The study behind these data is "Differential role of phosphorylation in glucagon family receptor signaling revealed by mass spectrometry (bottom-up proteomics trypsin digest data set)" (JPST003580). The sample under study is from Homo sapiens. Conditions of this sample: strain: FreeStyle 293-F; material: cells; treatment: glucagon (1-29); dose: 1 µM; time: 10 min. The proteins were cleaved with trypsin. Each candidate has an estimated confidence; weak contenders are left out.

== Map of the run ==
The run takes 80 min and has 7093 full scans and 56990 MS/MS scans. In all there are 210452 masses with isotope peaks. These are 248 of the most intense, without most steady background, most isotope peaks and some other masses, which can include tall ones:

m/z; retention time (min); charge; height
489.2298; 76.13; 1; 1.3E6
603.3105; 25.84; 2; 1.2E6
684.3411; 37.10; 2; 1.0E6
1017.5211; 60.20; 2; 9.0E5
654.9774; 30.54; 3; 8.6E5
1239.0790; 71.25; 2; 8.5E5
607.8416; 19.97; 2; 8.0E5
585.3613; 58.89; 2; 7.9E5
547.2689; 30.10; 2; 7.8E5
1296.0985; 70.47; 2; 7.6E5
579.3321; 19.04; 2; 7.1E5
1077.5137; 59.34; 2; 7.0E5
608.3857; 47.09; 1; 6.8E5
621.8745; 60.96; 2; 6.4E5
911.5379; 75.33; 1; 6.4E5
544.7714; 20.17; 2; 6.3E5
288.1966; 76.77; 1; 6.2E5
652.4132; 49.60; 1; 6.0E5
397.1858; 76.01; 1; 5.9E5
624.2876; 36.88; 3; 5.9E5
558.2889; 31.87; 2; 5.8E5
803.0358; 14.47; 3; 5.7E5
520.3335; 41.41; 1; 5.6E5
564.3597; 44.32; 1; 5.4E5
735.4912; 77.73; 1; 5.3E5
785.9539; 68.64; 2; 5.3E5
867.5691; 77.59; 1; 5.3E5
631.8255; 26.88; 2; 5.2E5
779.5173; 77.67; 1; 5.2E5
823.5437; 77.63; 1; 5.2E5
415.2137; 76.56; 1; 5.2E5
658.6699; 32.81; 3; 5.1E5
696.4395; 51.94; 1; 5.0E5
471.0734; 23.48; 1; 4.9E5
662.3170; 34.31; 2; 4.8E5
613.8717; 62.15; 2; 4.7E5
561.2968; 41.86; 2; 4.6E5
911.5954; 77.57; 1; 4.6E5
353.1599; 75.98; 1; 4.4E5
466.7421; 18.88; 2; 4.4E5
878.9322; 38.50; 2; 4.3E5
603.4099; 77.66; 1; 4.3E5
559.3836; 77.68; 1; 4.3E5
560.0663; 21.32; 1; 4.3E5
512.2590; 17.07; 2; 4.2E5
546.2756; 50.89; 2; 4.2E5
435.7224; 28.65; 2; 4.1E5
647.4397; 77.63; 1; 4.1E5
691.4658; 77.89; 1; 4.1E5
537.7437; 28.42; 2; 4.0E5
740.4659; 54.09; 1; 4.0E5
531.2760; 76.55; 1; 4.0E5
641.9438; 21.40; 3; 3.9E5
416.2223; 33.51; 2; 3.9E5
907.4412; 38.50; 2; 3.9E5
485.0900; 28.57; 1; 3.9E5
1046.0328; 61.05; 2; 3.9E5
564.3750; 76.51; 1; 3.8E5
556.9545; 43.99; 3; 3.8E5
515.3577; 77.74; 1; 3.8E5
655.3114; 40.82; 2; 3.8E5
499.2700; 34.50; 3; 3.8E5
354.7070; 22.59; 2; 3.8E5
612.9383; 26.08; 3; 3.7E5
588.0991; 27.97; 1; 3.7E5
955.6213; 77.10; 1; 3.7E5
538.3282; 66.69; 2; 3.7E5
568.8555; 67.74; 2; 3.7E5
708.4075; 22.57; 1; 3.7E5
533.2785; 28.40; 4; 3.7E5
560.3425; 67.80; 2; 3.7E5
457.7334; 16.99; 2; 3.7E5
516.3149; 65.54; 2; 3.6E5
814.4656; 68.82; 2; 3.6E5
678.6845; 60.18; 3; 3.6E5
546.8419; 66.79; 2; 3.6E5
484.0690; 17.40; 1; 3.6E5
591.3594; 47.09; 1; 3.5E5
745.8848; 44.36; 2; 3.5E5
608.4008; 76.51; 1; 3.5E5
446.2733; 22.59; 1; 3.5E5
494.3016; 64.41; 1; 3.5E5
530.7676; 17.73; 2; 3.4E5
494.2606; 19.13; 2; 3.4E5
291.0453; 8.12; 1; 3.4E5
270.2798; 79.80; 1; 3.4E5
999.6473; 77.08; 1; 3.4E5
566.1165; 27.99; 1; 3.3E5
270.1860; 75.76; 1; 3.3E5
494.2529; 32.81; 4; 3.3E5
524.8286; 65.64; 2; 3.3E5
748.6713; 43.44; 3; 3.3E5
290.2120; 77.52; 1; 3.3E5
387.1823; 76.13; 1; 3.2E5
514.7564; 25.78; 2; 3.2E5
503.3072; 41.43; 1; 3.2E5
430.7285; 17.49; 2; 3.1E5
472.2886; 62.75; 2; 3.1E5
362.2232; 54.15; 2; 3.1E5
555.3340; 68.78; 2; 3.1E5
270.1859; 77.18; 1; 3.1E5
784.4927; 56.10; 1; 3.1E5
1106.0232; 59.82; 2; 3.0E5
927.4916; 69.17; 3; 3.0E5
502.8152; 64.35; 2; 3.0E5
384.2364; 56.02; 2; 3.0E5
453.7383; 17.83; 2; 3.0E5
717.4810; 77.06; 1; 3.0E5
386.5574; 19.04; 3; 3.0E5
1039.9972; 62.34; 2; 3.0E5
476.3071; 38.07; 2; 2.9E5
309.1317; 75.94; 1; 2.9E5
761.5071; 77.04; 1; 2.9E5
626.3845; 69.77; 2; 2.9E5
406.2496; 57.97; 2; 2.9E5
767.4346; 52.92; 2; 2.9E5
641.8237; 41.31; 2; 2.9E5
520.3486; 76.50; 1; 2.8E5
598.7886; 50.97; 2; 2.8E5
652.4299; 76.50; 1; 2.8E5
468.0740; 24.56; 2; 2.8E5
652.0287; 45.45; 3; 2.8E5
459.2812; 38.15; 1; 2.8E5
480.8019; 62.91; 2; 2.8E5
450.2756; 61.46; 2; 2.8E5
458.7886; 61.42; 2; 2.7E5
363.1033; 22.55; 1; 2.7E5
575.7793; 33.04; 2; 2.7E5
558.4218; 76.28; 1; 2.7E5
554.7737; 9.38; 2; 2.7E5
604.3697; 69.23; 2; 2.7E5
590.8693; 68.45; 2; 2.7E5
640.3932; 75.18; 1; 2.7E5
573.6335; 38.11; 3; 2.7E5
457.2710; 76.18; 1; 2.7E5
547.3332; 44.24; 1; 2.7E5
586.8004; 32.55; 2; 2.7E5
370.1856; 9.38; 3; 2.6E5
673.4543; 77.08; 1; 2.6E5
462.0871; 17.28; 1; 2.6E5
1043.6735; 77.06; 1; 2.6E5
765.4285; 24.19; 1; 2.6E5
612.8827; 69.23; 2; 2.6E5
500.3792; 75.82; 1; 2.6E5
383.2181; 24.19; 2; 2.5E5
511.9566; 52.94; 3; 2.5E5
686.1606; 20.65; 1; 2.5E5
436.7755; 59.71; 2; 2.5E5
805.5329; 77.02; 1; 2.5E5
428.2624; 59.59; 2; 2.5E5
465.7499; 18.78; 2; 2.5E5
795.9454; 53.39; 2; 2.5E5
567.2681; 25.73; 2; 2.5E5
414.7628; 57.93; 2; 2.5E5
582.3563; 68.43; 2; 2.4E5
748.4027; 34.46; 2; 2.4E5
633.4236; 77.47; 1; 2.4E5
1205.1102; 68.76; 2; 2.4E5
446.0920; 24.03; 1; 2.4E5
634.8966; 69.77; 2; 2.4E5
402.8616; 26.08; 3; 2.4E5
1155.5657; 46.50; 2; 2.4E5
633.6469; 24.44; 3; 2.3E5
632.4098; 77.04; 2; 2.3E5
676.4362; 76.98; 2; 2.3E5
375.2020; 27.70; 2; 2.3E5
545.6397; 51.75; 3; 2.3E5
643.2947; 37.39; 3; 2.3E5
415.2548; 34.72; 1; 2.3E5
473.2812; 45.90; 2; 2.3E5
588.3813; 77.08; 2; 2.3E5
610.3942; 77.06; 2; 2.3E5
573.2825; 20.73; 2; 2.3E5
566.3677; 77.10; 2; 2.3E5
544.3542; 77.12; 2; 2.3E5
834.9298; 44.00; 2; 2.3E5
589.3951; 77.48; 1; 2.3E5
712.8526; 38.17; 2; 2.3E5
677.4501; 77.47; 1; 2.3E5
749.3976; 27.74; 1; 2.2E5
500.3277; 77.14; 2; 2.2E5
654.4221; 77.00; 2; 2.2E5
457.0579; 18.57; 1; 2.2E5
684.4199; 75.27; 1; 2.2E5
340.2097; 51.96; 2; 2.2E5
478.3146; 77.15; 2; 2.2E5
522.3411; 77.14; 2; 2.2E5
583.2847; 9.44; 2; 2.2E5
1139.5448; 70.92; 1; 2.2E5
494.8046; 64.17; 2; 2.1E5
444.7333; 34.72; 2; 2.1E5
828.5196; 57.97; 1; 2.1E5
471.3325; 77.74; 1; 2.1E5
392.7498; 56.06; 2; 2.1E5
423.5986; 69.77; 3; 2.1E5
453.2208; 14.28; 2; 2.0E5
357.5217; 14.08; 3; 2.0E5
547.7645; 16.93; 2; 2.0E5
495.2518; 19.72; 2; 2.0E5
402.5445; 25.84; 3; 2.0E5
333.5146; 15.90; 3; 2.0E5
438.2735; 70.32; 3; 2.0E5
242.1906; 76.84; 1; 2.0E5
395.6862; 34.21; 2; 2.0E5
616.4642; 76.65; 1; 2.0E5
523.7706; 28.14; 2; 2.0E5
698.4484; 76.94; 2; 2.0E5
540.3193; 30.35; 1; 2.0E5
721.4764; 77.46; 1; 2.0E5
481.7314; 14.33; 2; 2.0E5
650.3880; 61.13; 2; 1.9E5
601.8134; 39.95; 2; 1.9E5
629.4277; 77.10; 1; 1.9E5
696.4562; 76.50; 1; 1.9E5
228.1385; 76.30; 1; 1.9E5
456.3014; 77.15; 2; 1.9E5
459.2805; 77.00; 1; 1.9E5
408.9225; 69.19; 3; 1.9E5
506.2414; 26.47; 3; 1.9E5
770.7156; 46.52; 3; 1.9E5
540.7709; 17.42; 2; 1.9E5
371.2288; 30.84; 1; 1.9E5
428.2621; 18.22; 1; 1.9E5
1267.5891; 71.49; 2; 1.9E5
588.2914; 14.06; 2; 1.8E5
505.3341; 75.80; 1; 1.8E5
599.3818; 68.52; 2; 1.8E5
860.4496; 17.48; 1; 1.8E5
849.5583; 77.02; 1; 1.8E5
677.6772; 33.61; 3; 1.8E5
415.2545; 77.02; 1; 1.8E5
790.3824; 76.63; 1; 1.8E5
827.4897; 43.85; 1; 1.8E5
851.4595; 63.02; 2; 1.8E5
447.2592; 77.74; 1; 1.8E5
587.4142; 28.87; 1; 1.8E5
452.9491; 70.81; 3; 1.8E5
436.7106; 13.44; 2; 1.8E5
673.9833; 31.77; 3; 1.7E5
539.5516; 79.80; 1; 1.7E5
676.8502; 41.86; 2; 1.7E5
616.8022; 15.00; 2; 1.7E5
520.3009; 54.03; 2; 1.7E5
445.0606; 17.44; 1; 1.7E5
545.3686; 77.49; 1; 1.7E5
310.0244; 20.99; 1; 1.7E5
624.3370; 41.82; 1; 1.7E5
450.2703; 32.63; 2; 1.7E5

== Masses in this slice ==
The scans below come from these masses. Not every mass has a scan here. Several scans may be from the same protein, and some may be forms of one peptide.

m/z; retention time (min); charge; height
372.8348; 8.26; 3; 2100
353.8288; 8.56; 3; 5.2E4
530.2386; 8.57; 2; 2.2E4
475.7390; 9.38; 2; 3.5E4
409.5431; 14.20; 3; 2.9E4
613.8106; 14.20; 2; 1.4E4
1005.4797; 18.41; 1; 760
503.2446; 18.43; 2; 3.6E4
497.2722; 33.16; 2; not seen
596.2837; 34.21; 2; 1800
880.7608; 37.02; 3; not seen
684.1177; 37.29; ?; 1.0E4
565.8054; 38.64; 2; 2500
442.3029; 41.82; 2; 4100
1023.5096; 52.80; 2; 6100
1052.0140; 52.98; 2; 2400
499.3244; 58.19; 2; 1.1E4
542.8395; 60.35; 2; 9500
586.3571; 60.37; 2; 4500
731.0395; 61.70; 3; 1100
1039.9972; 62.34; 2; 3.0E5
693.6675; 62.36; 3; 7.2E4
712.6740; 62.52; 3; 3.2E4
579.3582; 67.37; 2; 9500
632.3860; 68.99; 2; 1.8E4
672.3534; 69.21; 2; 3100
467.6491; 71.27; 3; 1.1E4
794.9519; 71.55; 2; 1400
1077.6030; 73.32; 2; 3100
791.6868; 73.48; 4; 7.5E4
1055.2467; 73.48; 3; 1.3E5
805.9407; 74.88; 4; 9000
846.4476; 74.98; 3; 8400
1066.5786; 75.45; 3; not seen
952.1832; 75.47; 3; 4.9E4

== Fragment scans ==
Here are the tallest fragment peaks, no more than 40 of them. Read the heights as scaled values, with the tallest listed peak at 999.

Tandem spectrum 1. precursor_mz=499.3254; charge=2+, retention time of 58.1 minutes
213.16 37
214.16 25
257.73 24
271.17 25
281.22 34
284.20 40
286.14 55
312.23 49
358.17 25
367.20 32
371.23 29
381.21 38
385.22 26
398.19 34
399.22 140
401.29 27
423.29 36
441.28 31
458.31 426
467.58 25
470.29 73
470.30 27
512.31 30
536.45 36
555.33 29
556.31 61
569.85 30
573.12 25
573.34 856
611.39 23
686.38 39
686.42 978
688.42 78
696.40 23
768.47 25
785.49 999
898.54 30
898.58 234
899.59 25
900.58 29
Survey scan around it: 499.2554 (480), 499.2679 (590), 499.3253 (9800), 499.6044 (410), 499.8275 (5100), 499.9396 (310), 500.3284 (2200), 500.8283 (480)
Marked peaks: 401.29 = y3, 458.31 = y4, 573.34 = y5, 686.42 = y6, 785.49 = y7, 898.58 = y8, 213.16 = b2, 312.23 = b3, 271.17 = y2-NH3, 441.28 = y4-NH3, 555.33 = y5-H2O, 556.31 = y5-NH3, 768.47 = y7-NH3, 284.20 = internal GLL, 286.14 = internal IDG, 399.22 = internal IDGL
Best candidate: VLVIDGLLR
Confidence in the match: high, 99%
From: Glucagon receptor (GCGR, P47871)

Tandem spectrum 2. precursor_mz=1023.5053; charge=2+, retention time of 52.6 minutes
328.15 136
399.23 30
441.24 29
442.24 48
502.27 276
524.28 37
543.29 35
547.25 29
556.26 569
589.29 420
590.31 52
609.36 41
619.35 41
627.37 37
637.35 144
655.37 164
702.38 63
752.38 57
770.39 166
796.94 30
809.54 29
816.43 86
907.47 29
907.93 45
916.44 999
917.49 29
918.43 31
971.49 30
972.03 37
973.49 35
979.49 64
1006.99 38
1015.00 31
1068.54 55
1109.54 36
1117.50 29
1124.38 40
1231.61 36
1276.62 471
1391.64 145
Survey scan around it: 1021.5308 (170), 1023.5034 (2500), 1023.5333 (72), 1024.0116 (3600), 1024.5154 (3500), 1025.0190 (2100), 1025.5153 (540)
Marked peaks: 502.27 = y4, 589.29 = y5, 702.38 = y6, 816.43 = y7, 979.49 = y8, 1276.62 = y11, 1391.64 = y12, 916.44 = y16^2+, 441.24 = b4, 655.37 = b6, 770.39 = b7, 907.93 = y16-NH3^2+, 524.28 = b5-H2O, 637.35 = b6-H2O, 752.38 = b7-H2O, 627.37 = a6, 1015.00 = precursor-NH3^2+, 328.15 = internal PET, 556.26 = internal PETLD
Best candidate: TLPETLDPAEYNISPETR
Confidence in the match: high, 99%
From: NADH dehydrogenase [ubiquinone] 1 beta subcomplex subunit 4 (NDUFB4, O95168)

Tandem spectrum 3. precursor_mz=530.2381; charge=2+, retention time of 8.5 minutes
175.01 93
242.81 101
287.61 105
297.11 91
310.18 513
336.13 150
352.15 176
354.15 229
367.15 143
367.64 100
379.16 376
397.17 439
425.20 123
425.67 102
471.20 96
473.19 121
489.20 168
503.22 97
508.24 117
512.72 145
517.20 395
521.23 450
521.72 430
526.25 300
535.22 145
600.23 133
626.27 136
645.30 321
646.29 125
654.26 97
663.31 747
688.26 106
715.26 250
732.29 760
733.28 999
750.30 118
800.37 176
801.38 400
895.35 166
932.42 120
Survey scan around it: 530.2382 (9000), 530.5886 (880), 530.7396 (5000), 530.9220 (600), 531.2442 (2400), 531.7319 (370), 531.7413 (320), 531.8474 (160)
Marked peaks: 310.18 = y2, 425.20 = y3, 526.25 = y4, 663.31 = y5, 800.37 = y6, 397.17 = b3, 750.30 = b6, 508.24 = y4-H2O, 645.30 = y5-H2O, 379.16 = b3-H2O, 517.20 = b4-NH3, 732.29 = b6-H2O, 733.28 = b6-NH3, 895.35 = b7-H2O, 521.23 = precursor-H2O^2+, 521.72 = precursor-NH3^2+
Best candidate: QMHHTDYK
Confidence in the match: high, 99%
From: Glucagon receptor (GCGR, P47871)

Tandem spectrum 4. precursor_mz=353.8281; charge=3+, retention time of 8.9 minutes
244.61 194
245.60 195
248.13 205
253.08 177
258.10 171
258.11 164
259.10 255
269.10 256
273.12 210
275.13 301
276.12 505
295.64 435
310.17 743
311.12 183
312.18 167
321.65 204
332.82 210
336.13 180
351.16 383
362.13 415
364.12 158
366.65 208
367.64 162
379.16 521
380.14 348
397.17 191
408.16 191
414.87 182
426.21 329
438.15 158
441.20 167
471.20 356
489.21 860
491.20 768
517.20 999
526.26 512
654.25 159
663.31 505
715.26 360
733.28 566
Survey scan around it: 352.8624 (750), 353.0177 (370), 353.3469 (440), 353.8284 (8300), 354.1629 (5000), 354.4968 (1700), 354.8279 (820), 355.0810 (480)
The same neutral mass as scan 3, in a different charge state and at about the same time. The peaks in common include scan 3's b3, y2, y4 and y5.
Marked peaks: 310.17 = y2, 526.26 = y4, 663.31 = y5, 397.17 = b3, 379.16 = b3-H2O, 380.14 = b3-NH3, 517.20 = b4-NH3, 259.10 = b4-NH3^2+, 733.28 = b6-NH3, 366.65 = b6-H2O^2+, 491.20 = internal HHTD
Best candidate: QMHHTDYK
Confidence in the match: fairly high, 90%
From: Glucagon receptor (GCGR, P47871)

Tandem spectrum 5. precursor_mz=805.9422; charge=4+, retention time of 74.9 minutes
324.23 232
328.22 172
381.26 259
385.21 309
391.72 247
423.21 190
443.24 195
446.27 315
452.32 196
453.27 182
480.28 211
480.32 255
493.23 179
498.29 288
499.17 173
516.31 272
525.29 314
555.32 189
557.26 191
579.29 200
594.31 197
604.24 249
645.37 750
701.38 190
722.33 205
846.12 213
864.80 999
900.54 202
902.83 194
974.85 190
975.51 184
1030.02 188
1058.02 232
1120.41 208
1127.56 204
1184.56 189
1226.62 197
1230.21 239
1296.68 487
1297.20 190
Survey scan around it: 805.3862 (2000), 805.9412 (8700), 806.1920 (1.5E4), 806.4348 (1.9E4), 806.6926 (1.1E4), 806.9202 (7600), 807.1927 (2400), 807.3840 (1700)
Marked peaks: 446.27 = y4, 645.37 = y6, 391.72 = y7^2+, 1127.56 = y10, 1226.62 = y11, 1296.68 = y23^2+, 864.80 = y23^3+, 516.31 = b5, 385.21 = b4-H2O, 498.29 = b5-H2O, 480.32 = internal PLLGV
Best candidate: STLTLIPLLGVH(+57.02)EVVFAFVTDEHAQGTLR
Confidence in the match: very low, 30%
Other possibilities: STLTLIPLLGVHE(+57.02)VVFAFVTDEHAQGTLR (very low, 5%); something else (medium, 65%)
From: Glucagon receptor (GCGR, P47871), if the peptide is right

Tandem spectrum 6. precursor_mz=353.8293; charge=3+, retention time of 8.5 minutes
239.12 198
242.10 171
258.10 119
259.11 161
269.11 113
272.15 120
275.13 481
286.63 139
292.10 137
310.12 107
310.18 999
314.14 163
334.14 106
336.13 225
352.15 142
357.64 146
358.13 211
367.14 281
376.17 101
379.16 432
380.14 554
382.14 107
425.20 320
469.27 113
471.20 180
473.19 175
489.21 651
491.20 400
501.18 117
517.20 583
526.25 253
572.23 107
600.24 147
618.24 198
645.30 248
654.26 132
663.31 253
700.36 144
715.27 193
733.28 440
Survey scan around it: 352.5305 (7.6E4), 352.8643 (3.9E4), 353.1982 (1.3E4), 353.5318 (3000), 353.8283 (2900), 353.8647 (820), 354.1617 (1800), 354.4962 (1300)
The same precursor as scan 4 and at about the same time. Shared peaks include scan 4's y2, y4 and y5.
Marked peaks: 310.18 = y2, 425.20 = y3, 526.25 = y4, 663.31 = y5, 645.30 = y5-H2O, 242.10 = b2-H2O, 379.16 = b3-H2O, 380.14 = b3-NH3, 517.20 = b4-NH3, 259.11 = b4-NH3^2+, 618.24 = b5-NH3, 733.28 = b6-NH3, 367.14 = b6-NH3^2+, 239.12 = internal HT, 269.11 = internal MH, 275.13 = internal HH, 376.17 = internal HHT, 491.20 = internal HHTD
Best candidate: QMHHTDYK
Confidence in the match: high, 99%
From: Glucagon receptor (GCGR, P47871)

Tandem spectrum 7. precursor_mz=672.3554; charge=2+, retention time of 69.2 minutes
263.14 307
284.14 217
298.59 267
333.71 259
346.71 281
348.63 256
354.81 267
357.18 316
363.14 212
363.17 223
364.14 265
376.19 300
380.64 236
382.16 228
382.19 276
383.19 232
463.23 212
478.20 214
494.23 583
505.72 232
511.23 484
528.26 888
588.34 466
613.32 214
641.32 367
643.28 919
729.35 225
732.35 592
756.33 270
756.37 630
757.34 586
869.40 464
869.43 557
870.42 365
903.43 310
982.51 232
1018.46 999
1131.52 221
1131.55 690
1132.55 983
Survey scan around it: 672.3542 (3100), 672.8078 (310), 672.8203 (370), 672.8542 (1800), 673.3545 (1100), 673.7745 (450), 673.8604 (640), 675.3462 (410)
Marked peaks: 263.14 = y2, 528.26 = y4, 643.28 = y5, 756.37 = y6, 903.43 = y7, 1018.46 = y8, 1131.55 = y9, 588.34 = b5, 382.19 = y3-H2O, 511.23 = y4-NH3, 376.19 = internal LDF, 494.23 = internal LDQH
Best candidate: VLLDFLDQHPF
Confidence in the match: high, 99%
From: Importin-11 (IPO11, Q9UI26)

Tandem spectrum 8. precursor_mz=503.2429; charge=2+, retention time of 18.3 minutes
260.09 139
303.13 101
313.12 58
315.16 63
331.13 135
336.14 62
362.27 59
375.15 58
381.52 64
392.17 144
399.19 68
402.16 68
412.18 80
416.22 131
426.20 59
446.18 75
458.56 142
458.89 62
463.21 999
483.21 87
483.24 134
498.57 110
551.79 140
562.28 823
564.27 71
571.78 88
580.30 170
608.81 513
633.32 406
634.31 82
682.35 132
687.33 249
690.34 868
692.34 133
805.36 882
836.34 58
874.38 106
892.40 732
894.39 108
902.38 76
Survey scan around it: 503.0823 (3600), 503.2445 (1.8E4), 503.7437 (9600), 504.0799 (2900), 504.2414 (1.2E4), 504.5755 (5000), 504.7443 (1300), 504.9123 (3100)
Marked peaks: 392.17 = y3, 463.21 = y4, 562.28 = y5, 633.32 = y6, 690.34 = y7, 805.36 = y8, 892.40 = y9, 375.15 = y3-NH3, 446.18 = y4-NH3, 874.38 = y9-H2O, 426.20 = b5-H2O, 331.13 = internal SDGA
Best candidate: LSDGAVAGC(+57.02)R
Confidence in the match: high, 99%
From: Glucagon receptor (GCGR, P47871)

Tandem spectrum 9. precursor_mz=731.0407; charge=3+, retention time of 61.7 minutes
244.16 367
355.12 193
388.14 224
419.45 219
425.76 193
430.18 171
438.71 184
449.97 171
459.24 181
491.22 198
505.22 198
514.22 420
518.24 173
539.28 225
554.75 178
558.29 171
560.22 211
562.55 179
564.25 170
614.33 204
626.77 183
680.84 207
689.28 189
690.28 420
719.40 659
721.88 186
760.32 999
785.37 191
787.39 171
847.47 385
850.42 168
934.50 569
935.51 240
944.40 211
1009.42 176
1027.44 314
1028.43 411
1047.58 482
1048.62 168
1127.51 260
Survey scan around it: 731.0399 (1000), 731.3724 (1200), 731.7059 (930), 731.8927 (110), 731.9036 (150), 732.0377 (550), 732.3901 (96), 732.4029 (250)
Marked peaks: 244.16 = y2, 719.40 = y6, 847.47 = y7, 934.50 = y8, 1047.58 = y9, 560.22 = b4, 689.28 = b5, 760.32 = b6, 944.40 = b8, 459.24 = y8-NH3^2+, 1027.44 = b9-H2O
Best candidate: (+57.02)-FPEEEAPSTVLSQNLFTPK
Confidence in the match: medium, 70%
Other possibilities: something else (very low, 30%)
From: Dolichyl-diphosphooligosaccharide--protein glycosyltransferase subunit 2 (RPN2, P04844), if the peptide is right

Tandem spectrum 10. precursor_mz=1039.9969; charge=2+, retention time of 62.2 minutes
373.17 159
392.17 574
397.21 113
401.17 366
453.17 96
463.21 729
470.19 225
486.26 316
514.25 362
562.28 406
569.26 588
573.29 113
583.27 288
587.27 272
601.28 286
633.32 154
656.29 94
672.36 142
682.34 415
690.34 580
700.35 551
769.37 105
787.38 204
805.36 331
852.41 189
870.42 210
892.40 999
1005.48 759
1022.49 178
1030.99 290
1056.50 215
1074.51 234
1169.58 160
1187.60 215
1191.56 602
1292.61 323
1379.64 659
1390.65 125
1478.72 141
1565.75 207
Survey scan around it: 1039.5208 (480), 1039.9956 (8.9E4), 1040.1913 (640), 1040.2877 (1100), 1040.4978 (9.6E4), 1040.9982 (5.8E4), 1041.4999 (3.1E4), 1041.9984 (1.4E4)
Compared with scan 8, this peptide measures about 1073.51 Da heavier. Shared peaks include that scan's y3, y4, y5, y6, y7, y8 and y9.
Marked peaks: 392.17 = y3, 463.21 = y4, 562.28 = y5, 633.32 = y6, 690.34 = y7, 805.36 = y8, 892.40 = y9, 1005.48 = y10, 1191.56 = y11, 1292.61 = y12, 1379.64 = y13, 1478.72 = y14, 1565.75 = y15, 401.17 = b4, 514.25 = b5, 601.28 = b6, 700.35 = b7, 787.38 = b8, 1074.51 = b10, 1187.60 = b11, 583.27 = b6-H2O, 682.34 = b7-H2O, 769.37 = b8-H2O, 870.42 = b9-H2O, 1056.50 = b10-H2O, 1169.58 = b11-H2O, 373.17 = a4, 486.26 = a5, 573.29 = a6, 672.36 = a7, 1030.99 = precursor-H2O^2+
Best candidate: IGDDLSVSTWLSDGAVAGC(+57.02)R
Confidence in the match: high, 99%
From: Glucagon receptor (GCGR, P47871)

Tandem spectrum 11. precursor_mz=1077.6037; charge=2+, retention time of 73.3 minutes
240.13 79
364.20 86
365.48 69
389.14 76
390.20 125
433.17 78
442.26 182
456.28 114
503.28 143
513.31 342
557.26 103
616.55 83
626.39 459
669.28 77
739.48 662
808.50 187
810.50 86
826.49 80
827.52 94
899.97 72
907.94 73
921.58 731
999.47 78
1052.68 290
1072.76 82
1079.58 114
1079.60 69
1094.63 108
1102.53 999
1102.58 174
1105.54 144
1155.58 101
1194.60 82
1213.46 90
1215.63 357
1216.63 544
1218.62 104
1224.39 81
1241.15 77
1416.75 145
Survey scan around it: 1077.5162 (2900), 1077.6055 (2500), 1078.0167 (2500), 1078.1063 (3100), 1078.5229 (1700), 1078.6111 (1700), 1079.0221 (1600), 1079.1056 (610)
Marked peaks: 390.20 = y3, 503.28 = y4, 1102.53 = y10, 1215.63 = y11, 442.26 = b4, 513.31 = b5, 626.39 = b6, 739.48 = b7, 826.49 = b8, 1052.68 = b10, 240.13 = b2-H2O, 808.50 = b8-H2O, 921.58 = b9-H2O
Best candidate: (+57.02)-LSALALLSLLPSDNSVIQDK
Confidence in the match: low, 40%
Other possibilities: something else (low, 60%)
From: Importin-11 (IPO11, Q9UI26), if the peptide is right

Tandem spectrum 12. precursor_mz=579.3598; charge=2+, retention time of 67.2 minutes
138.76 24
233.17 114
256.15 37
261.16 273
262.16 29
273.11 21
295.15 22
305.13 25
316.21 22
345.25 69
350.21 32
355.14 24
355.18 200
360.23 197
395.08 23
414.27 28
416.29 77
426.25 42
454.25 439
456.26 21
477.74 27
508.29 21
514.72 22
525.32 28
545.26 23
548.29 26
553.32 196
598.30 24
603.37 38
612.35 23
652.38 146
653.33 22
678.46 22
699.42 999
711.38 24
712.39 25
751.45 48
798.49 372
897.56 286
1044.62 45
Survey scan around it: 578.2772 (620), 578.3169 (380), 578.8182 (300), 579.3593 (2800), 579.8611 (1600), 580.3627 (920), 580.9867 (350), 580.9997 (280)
Marked peaks: 345.25 = y3, 416.29 = y4, 699.42 = y6, 798.49 = y7, 897.56 = y8, 1044.62 = y9, 261.16 = b2, 360.23 = b3, 233.17 = a2, 355.18 = internal PWA, 454.25 = internal VPWA, 553.32 = internal PWAVV
Best candidate: LFVVPWAVVK
Confidence in the match: high, 99%
From: Glucagon receptor (GCGR, P47871)

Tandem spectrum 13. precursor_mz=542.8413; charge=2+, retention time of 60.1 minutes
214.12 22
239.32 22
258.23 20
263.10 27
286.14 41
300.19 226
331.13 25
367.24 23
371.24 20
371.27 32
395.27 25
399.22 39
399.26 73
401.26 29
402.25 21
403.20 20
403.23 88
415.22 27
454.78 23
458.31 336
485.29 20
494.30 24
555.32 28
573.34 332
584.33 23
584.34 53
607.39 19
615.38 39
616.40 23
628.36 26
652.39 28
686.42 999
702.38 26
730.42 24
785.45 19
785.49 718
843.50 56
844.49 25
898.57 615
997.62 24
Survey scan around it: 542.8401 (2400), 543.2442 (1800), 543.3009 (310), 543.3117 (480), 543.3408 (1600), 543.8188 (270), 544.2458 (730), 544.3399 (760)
Relative to scan 1, this peptide measures about 87.03 Da heavier. Recurring here: that scan's y4, y5, y6, y7 and y8. Moved by the same mass: scan 1's b2 to 300.19 (b3 here), b3 to 399.26 (b4 here).
Marked peaks: 458.31 = y4, 573.34 = y5, 686.42 = y6, 785.49 = y7, 898.57 = y8, 300.19 = b3, 399.26 = b4, 555.32 = y5-H2O, 371.27 = a4, 286.14 = internal IDG
Best candidate: SVLVIDGLLR
Confidence in the match: high, 99%
From: Glucagon receptor (GCGR, P47871)

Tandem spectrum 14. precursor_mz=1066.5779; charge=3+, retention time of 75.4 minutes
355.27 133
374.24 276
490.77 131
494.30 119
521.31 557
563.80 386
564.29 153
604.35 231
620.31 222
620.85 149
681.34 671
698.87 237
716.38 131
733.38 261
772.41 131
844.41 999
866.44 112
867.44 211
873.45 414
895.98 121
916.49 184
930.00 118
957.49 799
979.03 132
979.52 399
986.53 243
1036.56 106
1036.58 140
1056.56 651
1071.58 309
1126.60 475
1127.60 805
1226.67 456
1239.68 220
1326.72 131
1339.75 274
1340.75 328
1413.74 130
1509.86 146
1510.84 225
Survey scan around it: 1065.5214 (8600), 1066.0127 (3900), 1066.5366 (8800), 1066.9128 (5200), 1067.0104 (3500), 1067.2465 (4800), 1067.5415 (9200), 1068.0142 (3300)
Marked peaks: nothing assigned
Best candidate: not identified

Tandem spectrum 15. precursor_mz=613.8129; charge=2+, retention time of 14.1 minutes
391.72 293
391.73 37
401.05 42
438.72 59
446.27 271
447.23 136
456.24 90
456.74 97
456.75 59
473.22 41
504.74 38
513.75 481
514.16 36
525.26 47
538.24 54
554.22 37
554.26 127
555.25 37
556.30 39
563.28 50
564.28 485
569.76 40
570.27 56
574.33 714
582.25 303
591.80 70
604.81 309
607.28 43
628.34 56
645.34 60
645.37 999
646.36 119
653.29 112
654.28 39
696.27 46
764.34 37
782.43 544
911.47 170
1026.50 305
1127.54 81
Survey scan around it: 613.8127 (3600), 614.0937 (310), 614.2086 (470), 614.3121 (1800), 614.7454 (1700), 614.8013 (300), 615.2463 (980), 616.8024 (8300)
Marked peaks: 446.27 = y4, 574.33 = y5, 645.37 = y6, 782.43 = y7, 391.72 = y7^2+, 911.47 = y8, 456.24 = y8^2+, 1026.50 = y9, 513.75 = y9^2+, 1127.54 = y10, 564.28 = y10^2+, 582.25 = b5, 653.29 = b6, 628.34 = y6-NH3, 447.23 = y8-H2O^2+, 504.74 = y9-H2O^2+, 554.26 = a5, 604.81 = precursor-H2O^2+
Best candidate: VTDEHAQGTLR
Confidence in the match: high, 99%
From: Glucagon receptor (GCGR, P47871)

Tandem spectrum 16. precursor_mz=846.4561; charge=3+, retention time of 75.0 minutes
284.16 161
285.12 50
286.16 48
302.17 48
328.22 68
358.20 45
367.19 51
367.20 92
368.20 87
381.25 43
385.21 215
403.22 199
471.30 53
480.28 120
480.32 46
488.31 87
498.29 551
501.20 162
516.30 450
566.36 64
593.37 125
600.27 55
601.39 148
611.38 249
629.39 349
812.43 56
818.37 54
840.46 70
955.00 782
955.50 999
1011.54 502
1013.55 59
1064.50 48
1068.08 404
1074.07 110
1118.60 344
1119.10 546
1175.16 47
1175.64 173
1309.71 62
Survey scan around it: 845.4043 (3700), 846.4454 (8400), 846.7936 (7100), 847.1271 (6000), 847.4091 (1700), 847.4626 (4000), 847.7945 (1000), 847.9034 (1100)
Marked peaks: 285.12 = y2, 501.20 = y4, 600.27 = y5, 818.37 = y7, 1064.50 = y9, 955.00 = y17^2+, 1011.54 = y18^2+, 1068.08 = y19^2+, 1118.60 = y20^2+, 1175.16 = y21^2+, 302.17 = b3, 403.22 = b4, 516.30 = b5, 629.39 = b6, 284.16 = b3-H2O, 385.21 = b4-H2O, 498.29 = b5-H2O, 611.38 = b6-H2O, 488.31 = a5, 601.39 = a6, 840.46 = precursor-H2O^3+, 328.22 = internal LTL, 381.25 = internal PLLG, 955.50 = y17^2+ M+1, 1119.10 = y20^2+ M+1
Best candidate: STLTLIPLLGVHEVVFAFVTDEH
Confidence in the match: fairly high, 90%
From: Glucagon receptor (GCGR, P47871)

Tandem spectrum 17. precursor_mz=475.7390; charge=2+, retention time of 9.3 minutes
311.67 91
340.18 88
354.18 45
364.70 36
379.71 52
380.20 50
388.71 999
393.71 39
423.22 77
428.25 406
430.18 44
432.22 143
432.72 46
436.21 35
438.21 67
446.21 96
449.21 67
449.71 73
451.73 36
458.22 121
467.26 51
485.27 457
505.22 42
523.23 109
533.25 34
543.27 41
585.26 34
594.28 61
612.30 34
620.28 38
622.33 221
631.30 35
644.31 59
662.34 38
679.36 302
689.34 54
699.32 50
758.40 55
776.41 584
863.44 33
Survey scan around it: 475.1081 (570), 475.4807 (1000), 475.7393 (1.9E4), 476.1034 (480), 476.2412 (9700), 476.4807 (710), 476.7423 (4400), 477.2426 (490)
Marked peaks: 428.25 = y4, 485.27 = y5, 622.33 = y6, 311.67 = y6^2+, 679.36 = y7, 340.18 = y7^2+, 776.41 = y8, 388.71 = y8^2+, 863.44 = y9, 432.22 = y9^2+, 523.23 = b6, 620.28 = b7, 467.26 = y5-H2O, 758.40 = y8-H2O, 379.71 = y8-H2O^2+, 423.22 = y9-H2O^2+, 505.22 = b6-H2O, 699.32 = b8-H2O, 446.21 = internal PGHGP, 543.27 = internal PGHGPP
Best candidate: SSPGHGPPSK
Confidence in the match: high, 99%
From: Glucagon receptor (GCGR, P47871)

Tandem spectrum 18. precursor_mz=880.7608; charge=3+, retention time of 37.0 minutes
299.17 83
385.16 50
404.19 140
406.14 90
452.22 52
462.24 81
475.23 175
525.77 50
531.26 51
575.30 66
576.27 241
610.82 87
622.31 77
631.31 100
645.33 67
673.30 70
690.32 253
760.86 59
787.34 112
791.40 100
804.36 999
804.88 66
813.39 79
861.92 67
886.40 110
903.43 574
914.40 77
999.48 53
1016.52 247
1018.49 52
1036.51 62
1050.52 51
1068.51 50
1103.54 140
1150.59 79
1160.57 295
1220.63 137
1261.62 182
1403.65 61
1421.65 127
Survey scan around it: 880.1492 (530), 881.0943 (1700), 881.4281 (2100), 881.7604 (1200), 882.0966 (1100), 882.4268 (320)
Marked peaks: nothing assigned
Best candidate: no reliable match

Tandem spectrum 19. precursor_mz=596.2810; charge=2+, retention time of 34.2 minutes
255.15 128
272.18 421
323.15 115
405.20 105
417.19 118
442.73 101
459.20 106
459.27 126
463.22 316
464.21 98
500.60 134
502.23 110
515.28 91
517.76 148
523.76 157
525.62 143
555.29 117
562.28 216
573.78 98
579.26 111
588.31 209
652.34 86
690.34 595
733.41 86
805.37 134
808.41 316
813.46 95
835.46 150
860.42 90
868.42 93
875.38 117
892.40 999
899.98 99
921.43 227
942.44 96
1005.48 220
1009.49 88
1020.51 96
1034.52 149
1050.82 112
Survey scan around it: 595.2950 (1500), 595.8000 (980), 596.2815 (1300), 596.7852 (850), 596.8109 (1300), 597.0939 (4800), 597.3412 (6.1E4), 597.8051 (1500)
Compared with scan 8, this peptide measures about 186.08 Da heavier. Recurring here: scan 8's y5, y7 and y9.
Marked peaks: 562.28 = y5, 690.34 = y7, 892.40 = y9, 1005.48 = y10, 502.23 = b4, 272.18 = a2
Best candidate: WLSDGAVAGC(+57.02)R
Confidence in the match: high, 99%
From: Glucagon receptor (GCGR, P47871)

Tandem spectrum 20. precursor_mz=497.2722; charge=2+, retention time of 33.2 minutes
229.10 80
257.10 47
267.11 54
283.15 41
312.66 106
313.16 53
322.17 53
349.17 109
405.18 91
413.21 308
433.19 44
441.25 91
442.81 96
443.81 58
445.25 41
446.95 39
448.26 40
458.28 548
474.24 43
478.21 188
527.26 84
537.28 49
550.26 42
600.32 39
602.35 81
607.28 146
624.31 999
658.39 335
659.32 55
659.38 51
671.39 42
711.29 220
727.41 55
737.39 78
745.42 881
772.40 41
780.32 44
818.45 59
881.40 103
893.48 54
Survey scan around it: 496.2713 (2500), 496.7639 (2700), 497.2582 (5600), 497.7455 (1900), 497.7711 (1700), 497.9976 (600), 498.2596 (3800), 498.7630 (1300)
Marked peaks: 458.28 = y4, 658.39 = y6, 745.42 = y7, 441.25 = y4-NH3, 727.41 = y7-H2O, 405.18 = b4-H2O
Best candidate: TFSSIPVSR
Confidence in the match: fairly high, 90%
From: Cytoplasmic dynein 1 heavy chain 1 (DYNC1H1, Q14204)

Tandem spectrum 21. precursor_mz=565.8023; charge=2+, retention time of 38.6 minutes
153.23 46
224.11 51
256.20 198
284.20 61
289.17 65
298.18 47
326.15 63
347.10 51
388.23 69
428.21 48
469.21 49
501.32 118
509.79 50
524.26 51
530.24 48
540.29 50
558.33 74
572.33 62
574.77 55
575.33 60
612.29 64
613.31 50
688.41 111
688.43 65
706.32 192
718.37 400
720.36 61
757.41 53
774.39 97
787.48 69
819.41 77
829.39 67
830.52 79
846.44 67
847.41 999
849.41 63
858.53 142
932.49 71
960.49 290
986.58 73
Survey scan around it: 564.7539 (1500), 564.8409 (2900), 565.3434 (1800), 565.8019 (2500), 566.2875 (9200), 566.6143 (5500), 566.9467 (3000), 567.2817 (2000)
Marked peaks: 289.17 = y3, 388.23 = y4, 501.32 = y5, 718.37 = y7, 847.41 = y8, 960.49 = y9, 284.20 = b2, 829.39 = y8-H2O, 612.29 = b5-H2O, 256.20 = a2
Best candidate: (+57.02)-LLEGC(+57.02)LVGGR
Confidence in the match: fairly high, 85%
Other possibilities: something else (very low, 15%)
From: NADH dehydrogenase [ubiquinone] flavoprotein 1, mitochondrial (NDUFV1, P49821)

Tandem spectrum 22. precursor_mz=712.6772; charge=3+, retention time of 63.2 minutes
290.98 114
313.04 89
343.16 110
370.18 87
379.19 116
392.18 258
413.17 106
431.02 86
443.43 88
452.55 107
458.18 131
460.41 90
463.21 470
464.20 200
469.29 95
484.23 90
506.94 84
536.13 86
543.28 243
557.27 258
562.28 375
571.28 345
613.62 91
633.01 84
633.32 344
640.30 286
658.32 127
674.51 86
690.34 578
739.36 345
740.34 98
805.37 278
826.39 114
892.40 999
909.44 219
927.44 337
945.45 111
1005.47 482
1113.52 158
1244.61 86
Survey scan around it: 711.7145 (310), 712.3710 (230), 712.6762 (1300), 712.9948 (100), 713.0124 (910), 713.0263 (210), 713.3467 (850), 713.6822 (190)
Against scan 10, the neutral mass is about 57.03 Da heavier. Recurring here: that scan's y3, y4, y5, y6, y7, y8, y9 and y10. Shifted by that mass: that scan's b5 to 571.28, b11 to 1244.61.
Marked peaks: 392.18 = y3, 463.21 = y4, 562.28 = y5, 633.32 = y6, 690.34 = y7, 805.37 = y8, 892.40 = y9, 1005.47 = y10, 343.16 = b3, 458.18 = b4, 571.28 = b5, 945.45 = b9, 1244.61 = b11, 640.30 = b6-H2O, 739.36 = b7-H2O, 826.39 = b8-H2O, 927.44 = b9-H2O, 1113.52 = b10-H2O
Best candidate: (+57.02)-IGDDLSVSTWLSDGAVAGC(+57.02)R
Confidence in the match: low, 60%
Other possibilities: IGD(+57.02)DLSVSTWLSDGAVAGC(+57.02)R (very low, 5%); something else (very low, 35%)
From: Glucagon receptor (GCGR, P47871), if the peptide is right

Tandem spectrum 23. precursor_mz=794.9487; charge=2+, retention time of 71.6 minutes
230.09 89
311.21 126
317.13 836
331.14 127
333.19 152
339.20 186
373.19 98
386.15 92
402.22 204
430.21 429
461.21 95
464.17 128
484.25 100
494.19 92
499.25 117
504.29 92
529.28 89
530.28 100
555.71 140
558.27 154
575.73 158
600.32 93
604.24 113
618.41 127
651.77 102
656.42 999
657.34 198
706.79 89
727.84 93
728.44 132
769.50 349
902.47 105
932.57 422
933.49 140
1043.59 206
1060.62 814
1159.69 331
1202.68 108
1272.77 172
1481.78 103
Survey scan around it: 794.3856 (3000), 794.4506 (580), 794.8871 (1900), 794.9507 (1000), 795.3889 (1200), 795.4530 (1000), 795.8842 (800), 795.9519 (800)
Marked peaks: 333.19 = y2, 656.42 = y5, 769.50 = y6, 932.57 = y7, 1060.62 = y8, 1159.69 = y9, 1272.77 = y10, 317.13 = b3, 430.21 = b4, 529.28 = b5, 657.34 = b6, 933.49 = b8, 1043.59 = y8-NH3, 331.14 = internal GC(+57.02)L, 373.19 = internal C(+57.02)LV
Best candidate: VGC(+57.02)LVQYLPLLWK
Confidence in the match: high, 99%
From: Importin-11 (IPO11, Q9UI26)

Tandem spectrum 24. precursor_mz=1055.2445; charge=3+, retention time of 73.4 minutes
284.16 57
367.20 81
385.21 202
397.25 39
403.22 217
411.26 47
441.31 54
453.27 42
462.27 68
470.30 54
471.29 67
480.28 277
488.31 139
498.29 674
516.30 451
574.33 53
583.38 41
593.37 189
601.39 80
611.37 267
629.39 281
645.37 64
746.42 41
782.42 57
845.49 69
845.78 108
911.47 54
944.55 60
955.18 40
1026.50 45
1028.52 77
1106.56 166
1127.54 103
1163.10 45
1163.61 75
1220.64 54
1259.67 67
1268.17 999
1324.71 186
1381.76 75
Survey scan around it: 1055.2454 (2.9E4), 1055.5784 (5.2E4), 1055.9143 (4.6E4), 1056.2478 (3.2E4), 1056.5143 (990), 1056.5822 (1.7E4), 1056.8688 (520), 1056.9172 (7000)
Relative to scan 16, the neutral mass is about 626.37 Da heavier. Recurring here: that scan's b4, b5 and b6. Moved by the same mass, divided by the ion's charge: scan 16's y2 to 911.47 (y8 here), y4 to 1127.54 (y10 here), y17^2+ to 1268.17 (y23^2+ here), y18^2+ to 1324.71 (y24^2+ here).
Marked peaks: 574.33 = y5, 645.37 = y6, 782.42 = y7, 911.47 = y8, 1026.50 = y9, 1127.54 = y10, 1028.52 = y18^2+, 1106.56 = y20^2+, 1163.10 = y21^2+, 1268.17 = y23^2+, 1324.71 = y24^2+, 403.22 = b4, 516.30 = b5, 629.39 = b6, 1259.67 = y23-NH3^2+, 284.16 = b3-H2O, 385.21 = b4-H2O, 498.29 = b5-H2O, 611.37 = b6-H2O, 488.31 = a5, 601.39 = a6, 441.31 = internal LTLI, 1163.61 = y21^2+ M+1
Best candidate: STLTLIPLLGVHEVVFAFVTDEHAQGTLR
Confidence in the match: fairly high, 90%
From: Glucagon receptor (GCGR, P47871)

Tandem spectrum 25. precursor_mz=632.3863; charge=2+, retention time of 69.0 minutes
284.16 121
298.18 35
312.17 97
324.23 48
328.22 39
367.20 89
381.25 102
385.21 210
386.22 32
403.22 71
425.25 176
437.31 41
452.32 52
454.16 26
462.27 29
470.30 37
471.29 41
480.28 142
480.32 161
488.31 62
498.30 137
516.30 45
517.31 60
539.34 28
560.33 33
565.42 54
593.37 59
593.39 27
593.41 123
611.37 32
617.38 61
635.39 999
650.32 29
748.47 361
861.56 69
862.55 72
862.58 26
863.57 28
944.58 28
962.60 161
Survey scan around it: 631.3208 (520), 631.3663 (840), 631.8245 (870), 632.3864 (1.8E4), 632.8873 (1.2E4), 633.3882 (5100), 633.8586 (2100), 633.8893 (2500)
Marked peaks: 312.17 = y3, 425.25 = y4, 635.39 = y6, 748.47 = y7, 861.56 = y8, 962.60 = y9, 403.22 = b4, 516.30 = b5, 944.58 = y9-H2O, 284.16 = b3-H2O, 385.21 = b4-H2O, 498.30 = b5-H2O, 611.37 = b6-H2O, 437.31 = internal LIPL, 480.32 = internal PLLGV, 862.55 = y8 M+1
Best candidate: STLTLIPLLGVH
Confidence in the match: high, 99%
From: Glucagon receptor (GCGR, P47871)

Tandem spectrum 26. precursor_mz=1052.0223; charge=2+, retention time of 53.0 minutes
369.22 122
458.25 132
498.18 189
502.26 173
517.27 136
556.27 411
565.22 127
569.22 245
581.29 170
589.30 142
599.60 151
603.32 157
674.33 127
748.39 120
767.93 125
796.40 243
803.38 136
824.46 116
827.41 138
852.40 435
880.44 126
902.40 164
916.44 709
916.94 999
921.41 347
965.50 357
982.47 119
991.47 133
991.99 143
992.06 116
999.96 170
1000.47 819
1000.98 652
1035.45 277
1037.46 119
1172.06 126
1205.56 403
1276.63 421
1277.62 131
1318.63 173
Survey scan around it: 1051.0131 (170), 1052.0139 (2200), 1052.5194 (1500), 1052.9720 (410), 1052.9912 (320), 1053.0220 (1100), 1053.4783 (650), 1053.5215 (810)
Marked peaks: 502.26 = y4, 589.30 = y5, 1276.63 = y11, 803.38 = y14^2+, 916.44 = y16^2+, 827.41 = b7, 581.29 = b5-H2O, 916.94 = y16^2+ M+1
Best candidate: (+57.02)-TLPETLDPAEYNISPETR
Confidence in the match: very low, 35%
Other possibilities: something else (medium, 65%)
From: NADH dehydrogenase [ubiquinone] 1 beta subcomplex subunit 4 (NDUFB4, O95168), if the peptide is right

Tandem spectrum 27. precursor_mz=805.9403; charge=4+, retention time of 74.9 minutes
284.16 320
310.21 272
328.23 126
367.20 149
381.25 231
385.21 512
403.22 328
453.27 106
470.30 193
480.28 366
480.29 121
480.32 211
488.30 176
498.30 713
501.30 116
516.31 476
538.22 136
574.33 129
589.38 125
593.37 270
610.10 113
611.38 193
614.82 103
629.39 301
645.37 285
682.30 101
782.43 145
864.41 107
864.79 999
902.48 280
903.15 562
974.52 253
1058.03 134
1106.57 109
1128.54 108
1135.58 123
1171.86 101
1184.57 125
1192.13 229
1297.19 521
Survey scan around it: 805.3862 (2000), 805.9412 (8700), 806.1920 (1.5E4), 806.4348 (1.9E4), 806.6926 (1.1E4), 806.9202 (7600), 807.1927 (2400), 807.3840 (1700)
Marked peaks: 574.33 = y5, 645.37 = y6, 782.43 = y7, 1184.57 = y10, 1106.57 = y19^2+, 864.79 = y23^3+, 902.48 = y24^3+, 403.22 = b4, 516.31 = b5, 629.39 = b6, 284.16 = b3-H2O, 385.21 = b4-H2O, 498.30 = b5-H2O, 611.38 = b6-H2O, 328.23 = internal LTL, 381.25 = internal PLLG, 480.32 = internal PLLGV
Best candidate: STLTLIPLLGVHEVVFAFVTD(+57.02)EHAQGTLR
Confidence in the match: very low, 15%
Other possibilities: STLTLIPLLGVHEVVFAFVTDE(+57.02)HAQGTLR (very low, 15%); something else (medium, 70%)
From: Glucagon receptor (GCGR, P47871), if the peptide is right

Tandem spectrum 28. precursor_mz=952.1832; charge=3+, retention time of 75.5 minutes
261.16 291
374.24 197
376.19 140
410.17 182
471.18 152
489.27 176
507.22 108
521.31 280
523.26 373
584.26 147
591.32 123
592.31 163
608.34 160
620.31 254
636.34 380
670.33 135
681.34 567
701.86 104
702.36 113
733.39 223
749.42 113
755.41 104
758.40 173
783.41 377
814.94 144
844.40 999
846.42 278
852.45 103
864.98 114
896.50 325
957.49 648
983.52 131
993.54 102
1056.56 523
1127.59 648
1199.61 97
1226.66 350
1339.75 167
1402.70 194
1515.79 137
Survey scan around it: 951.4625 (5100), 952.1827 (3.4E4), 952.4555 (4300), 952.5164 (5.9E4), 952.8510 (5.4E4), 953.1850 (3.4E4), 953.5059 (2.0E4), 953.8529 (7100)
Marked peaks: 374.24 = y3, 521.31 = y4, 681.34 = y5, 844.40 = y6, 957.49 = y7, 1056.56 = y8, 1127.59 = y9, 1226.66 = y10, 1339.75 = y11, 261.16 = b2, 523.26 = b4, 636.34 = b5, 783.41 = b6, 896.50 = b7, 983.52 = b8, 1402.70 = b12, 1515.79 = b13, 1199.61 = b10-H2O, 608.34 = a5, 755.41 = a6, 376.19 = internal FDL, 410.17 = internal FFD, 489.27 = internal DLFL
Best candidate: LFFDLFLSSFQGLLVAVLYC(+57.02)FLNK
Confidence in the match: high, 99%
From: Glucagon receptor (GCGR, P47871)

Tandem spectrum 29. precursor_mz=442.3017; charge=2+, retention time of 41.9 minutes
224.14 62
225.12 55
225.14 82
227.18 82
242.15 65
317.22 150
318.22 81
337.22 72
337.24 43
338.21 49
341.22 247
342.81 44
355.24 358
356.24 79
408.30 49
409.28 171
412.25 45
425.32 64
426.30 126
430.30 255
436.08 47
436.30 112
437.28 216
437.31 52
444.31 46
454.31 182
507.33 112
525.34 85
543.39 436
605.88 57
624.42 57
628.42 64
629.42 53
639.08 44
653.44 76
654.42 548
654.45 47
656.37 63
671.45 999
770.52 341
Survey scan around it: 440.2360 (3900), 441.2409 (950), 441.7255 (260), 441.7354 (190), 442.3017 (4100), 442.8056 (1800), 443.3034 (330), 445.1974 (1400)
Marked peaks: 317.22 = y3, 430.30 = y4, 543.39 = y5, 671.45 = y6, 770.52 = y7, 341.22 = b3, 454.31 = b4, 654.42 = y6-NH3, 436.30 = b4-H2O, 437.28 = b4-NH3, 227.18 = internal LL, 242.15 = internal QL, 355.24 = internal QLL
Best candidate: IVQLLVAK
Confidence in the match: high, 99%
From: Glucagon receptor (GCGR, P47871)

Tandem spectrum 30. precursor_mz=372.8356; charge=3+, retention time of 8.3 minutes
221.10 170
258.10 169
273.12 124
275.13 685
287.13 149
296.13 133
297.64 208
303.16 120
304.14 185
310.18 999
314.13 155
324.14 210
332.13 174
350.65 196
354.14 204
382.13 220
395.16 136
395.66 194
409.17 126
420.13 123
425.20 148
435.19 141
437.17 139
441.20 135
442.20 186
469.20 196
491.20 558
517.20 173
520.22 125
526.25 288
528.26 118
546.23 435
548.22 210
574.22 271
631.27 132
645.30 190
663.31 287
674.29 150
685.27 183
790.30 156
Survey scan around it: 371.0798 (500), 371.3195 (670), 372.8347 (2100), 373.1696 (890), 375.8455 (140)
Marked peaks: 310.18 = y2, 425.20 = y3, 526.25 = y4, 663.31 = y5, 296.13 = b4^2+, 645.30 = y5-H2O, 574.22 = b4-NH3, 287.13 = b4-H2O^2+, 674.29 = b5-H2O, 790.30 = b6-NH3, 395.16 = b6-H2O^2+, 354.14 = internal HTD, 491.20 = internal HHTD
Best candidate: (+57.02)-QMHHTDYK
Confidence in the match: low, 45%
Other possibilities: QMH(+57.02)HTDYK (very low, 25%); something else (very low, 30%)
From: Glucagon receptor (GCGR, P47871), if the peptide is right

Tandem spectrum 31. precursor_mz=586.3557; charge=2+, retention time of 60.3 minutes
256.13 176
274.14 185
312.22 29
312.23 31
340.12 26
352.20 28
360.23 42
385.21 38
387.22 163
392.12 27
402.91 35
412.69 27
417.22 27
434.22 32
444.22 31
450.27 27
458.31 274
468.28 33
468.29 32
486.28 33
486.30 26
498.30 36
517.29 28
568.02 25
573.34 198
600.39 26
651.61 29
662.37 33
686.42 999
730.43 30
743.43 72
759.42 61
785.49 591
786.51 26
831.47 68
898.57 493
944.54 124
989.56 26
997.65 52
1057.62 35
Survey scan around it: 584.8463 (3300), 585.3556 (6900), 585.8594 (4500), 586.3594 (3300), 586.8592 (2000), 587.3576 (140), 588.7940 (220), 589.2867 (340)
Against scan 13, this peptide measures about 87.03 Da heavier. The two peak together, so the shorter may have broken off the longer in the ion source. Shared peaks include scan 13's y4, y5, y6, y7 and y8. Shifted by that mass: that scan's b3 to 387.22 (b4 here).
Marked peaks: 458.31 = y4, 573.34 = y5, 686.42 = y6, 785.49 = y7, 898.57 = y8, 997.65 = y9, 274.14 = b3, 387.22 = b4, 256.13 = b3-H2O, 468.28 = b5-H2O, 312.23 = internal VLV
Best candidate: SSVLVIDGLLR
Confidence in the match: high, 99%
From: Glucagon receptor (GCGR, P47871)

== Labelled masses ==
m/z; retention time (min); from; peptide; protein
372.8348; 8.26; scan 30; (+57.02)-QMHHTDYK (only a guess); GCGR, if the peptide is right
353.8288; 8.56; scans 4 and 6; QMHHTDYK; GCGR
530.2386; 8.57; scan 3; QMHHTDYK; GCGR
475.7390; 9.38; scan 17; SSPGHGPPSK; GCGR
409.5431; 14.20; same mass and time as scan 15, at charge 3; VTDEHAQGTLR; GCGR
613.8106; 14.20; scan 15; VTDEHAQGTLR; GCGR
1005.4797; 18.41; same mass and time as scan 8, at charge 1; LSDGAVAGC(+57.02)R; GCGR
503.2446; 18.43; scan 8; LSDGAVAGC(+57.02)R; GCGR
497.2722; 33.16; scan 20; TFSSIPVSR; DYNC1H1
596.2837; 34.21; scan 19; WLSDGAVAGC(+57.02)R; GCGR
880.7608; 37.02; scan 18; unlabelled; -
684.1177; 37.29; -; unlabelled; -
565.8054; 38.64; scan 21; (+57.02)-LLEGC(+57.02)LVGGR; NDUFV1
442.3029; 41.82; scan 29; IVQLLVAK; GCGR
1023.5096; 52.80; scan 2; TLPETLDPAEYNISPETR; NDUFB4
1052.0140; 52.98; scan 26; (+57.02)-TLPETLDPAEYNISPETR (only a guess); NDUFB4, if the peptide is right
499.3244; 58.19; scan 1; VLVIDGLLR; GCGR
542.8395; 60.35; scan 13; SVLVIDGLLR; GCGR
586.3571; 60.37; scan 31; SSVLVIDGLLR; GCGR
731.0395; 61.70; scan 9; (+57.02)-FPEEEAPSTVLSQNLFTPK (uncertain); RPN2, if the peptide is right
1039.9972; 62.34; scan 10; IGDDLSVSTWLSDGAVAGC(+57.02)R; GCGR
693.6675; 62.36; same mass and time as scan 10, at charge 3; IGDDLSVSTWLSDGAVAGC(+57.02)R; GCGR
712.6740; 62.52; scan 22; (+57.02)-IGDDLSVSTWLSDGAVAGC(+57.02)R (uncertain); GCGR, if the peptide is right
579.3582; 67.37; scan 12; LFVVPWAVVK; GCGR
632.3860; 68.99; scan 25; STLTLIPLLGVH; GCGR
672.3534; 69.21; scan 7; VLLDFLDQHPF; IPO11
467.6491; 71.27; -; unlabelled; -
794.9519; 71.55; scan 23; VGC(+57.02)LVQYLPLLWK; IPO11
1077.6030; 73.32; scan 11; (+57.02)-LSALALLSLLPSDNSVIQDK (only a guess); IPO11, if the peptide is right
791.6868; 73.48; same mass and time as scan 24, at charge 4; STLTLIPLLGVHEVVFAFVTDEHAQGTLR; GCGR
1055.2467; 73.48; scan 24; STLTLIPLLGVHEVVFAFVTDEHAQGTLR; GCGR
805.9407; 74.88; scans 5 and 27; STLTLIPLLGVH(+57.02)EVVFAFVTDEHAQGTLR (only a guess); GCGR, if the peptide is right
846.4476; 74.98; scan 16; STLTLIPLLGVHEVVFAFVTDEH; GCGR
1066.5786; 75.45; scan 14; unlabelled; -
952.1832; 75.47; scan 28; LFFDLFLSSFQGLLVAVLYC(+57.02)FLNK; GCGR

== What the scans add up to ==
- Scans 1, 3, 4, 6, 8, 10, 12, 13, 15, 16, 17, 19, 24, 25, 28, 29 and 31: 15 peptides of Glucagon receptor (GCGR, P47871). These scans cover residues 189-199, 206-225, 277-286, 325-332, 337-344, 350-378, 382-405 and 437-446 of its 477 residues. Scans 5, 22, 27 and 30 may belong here too.
- Scans 7 and 23: 2 peptides of Importin-11 (IPO11, Q9UI26). These scans cover residues 276-286 and 599-611 of its 975 residues. Scan 11 may belong here too.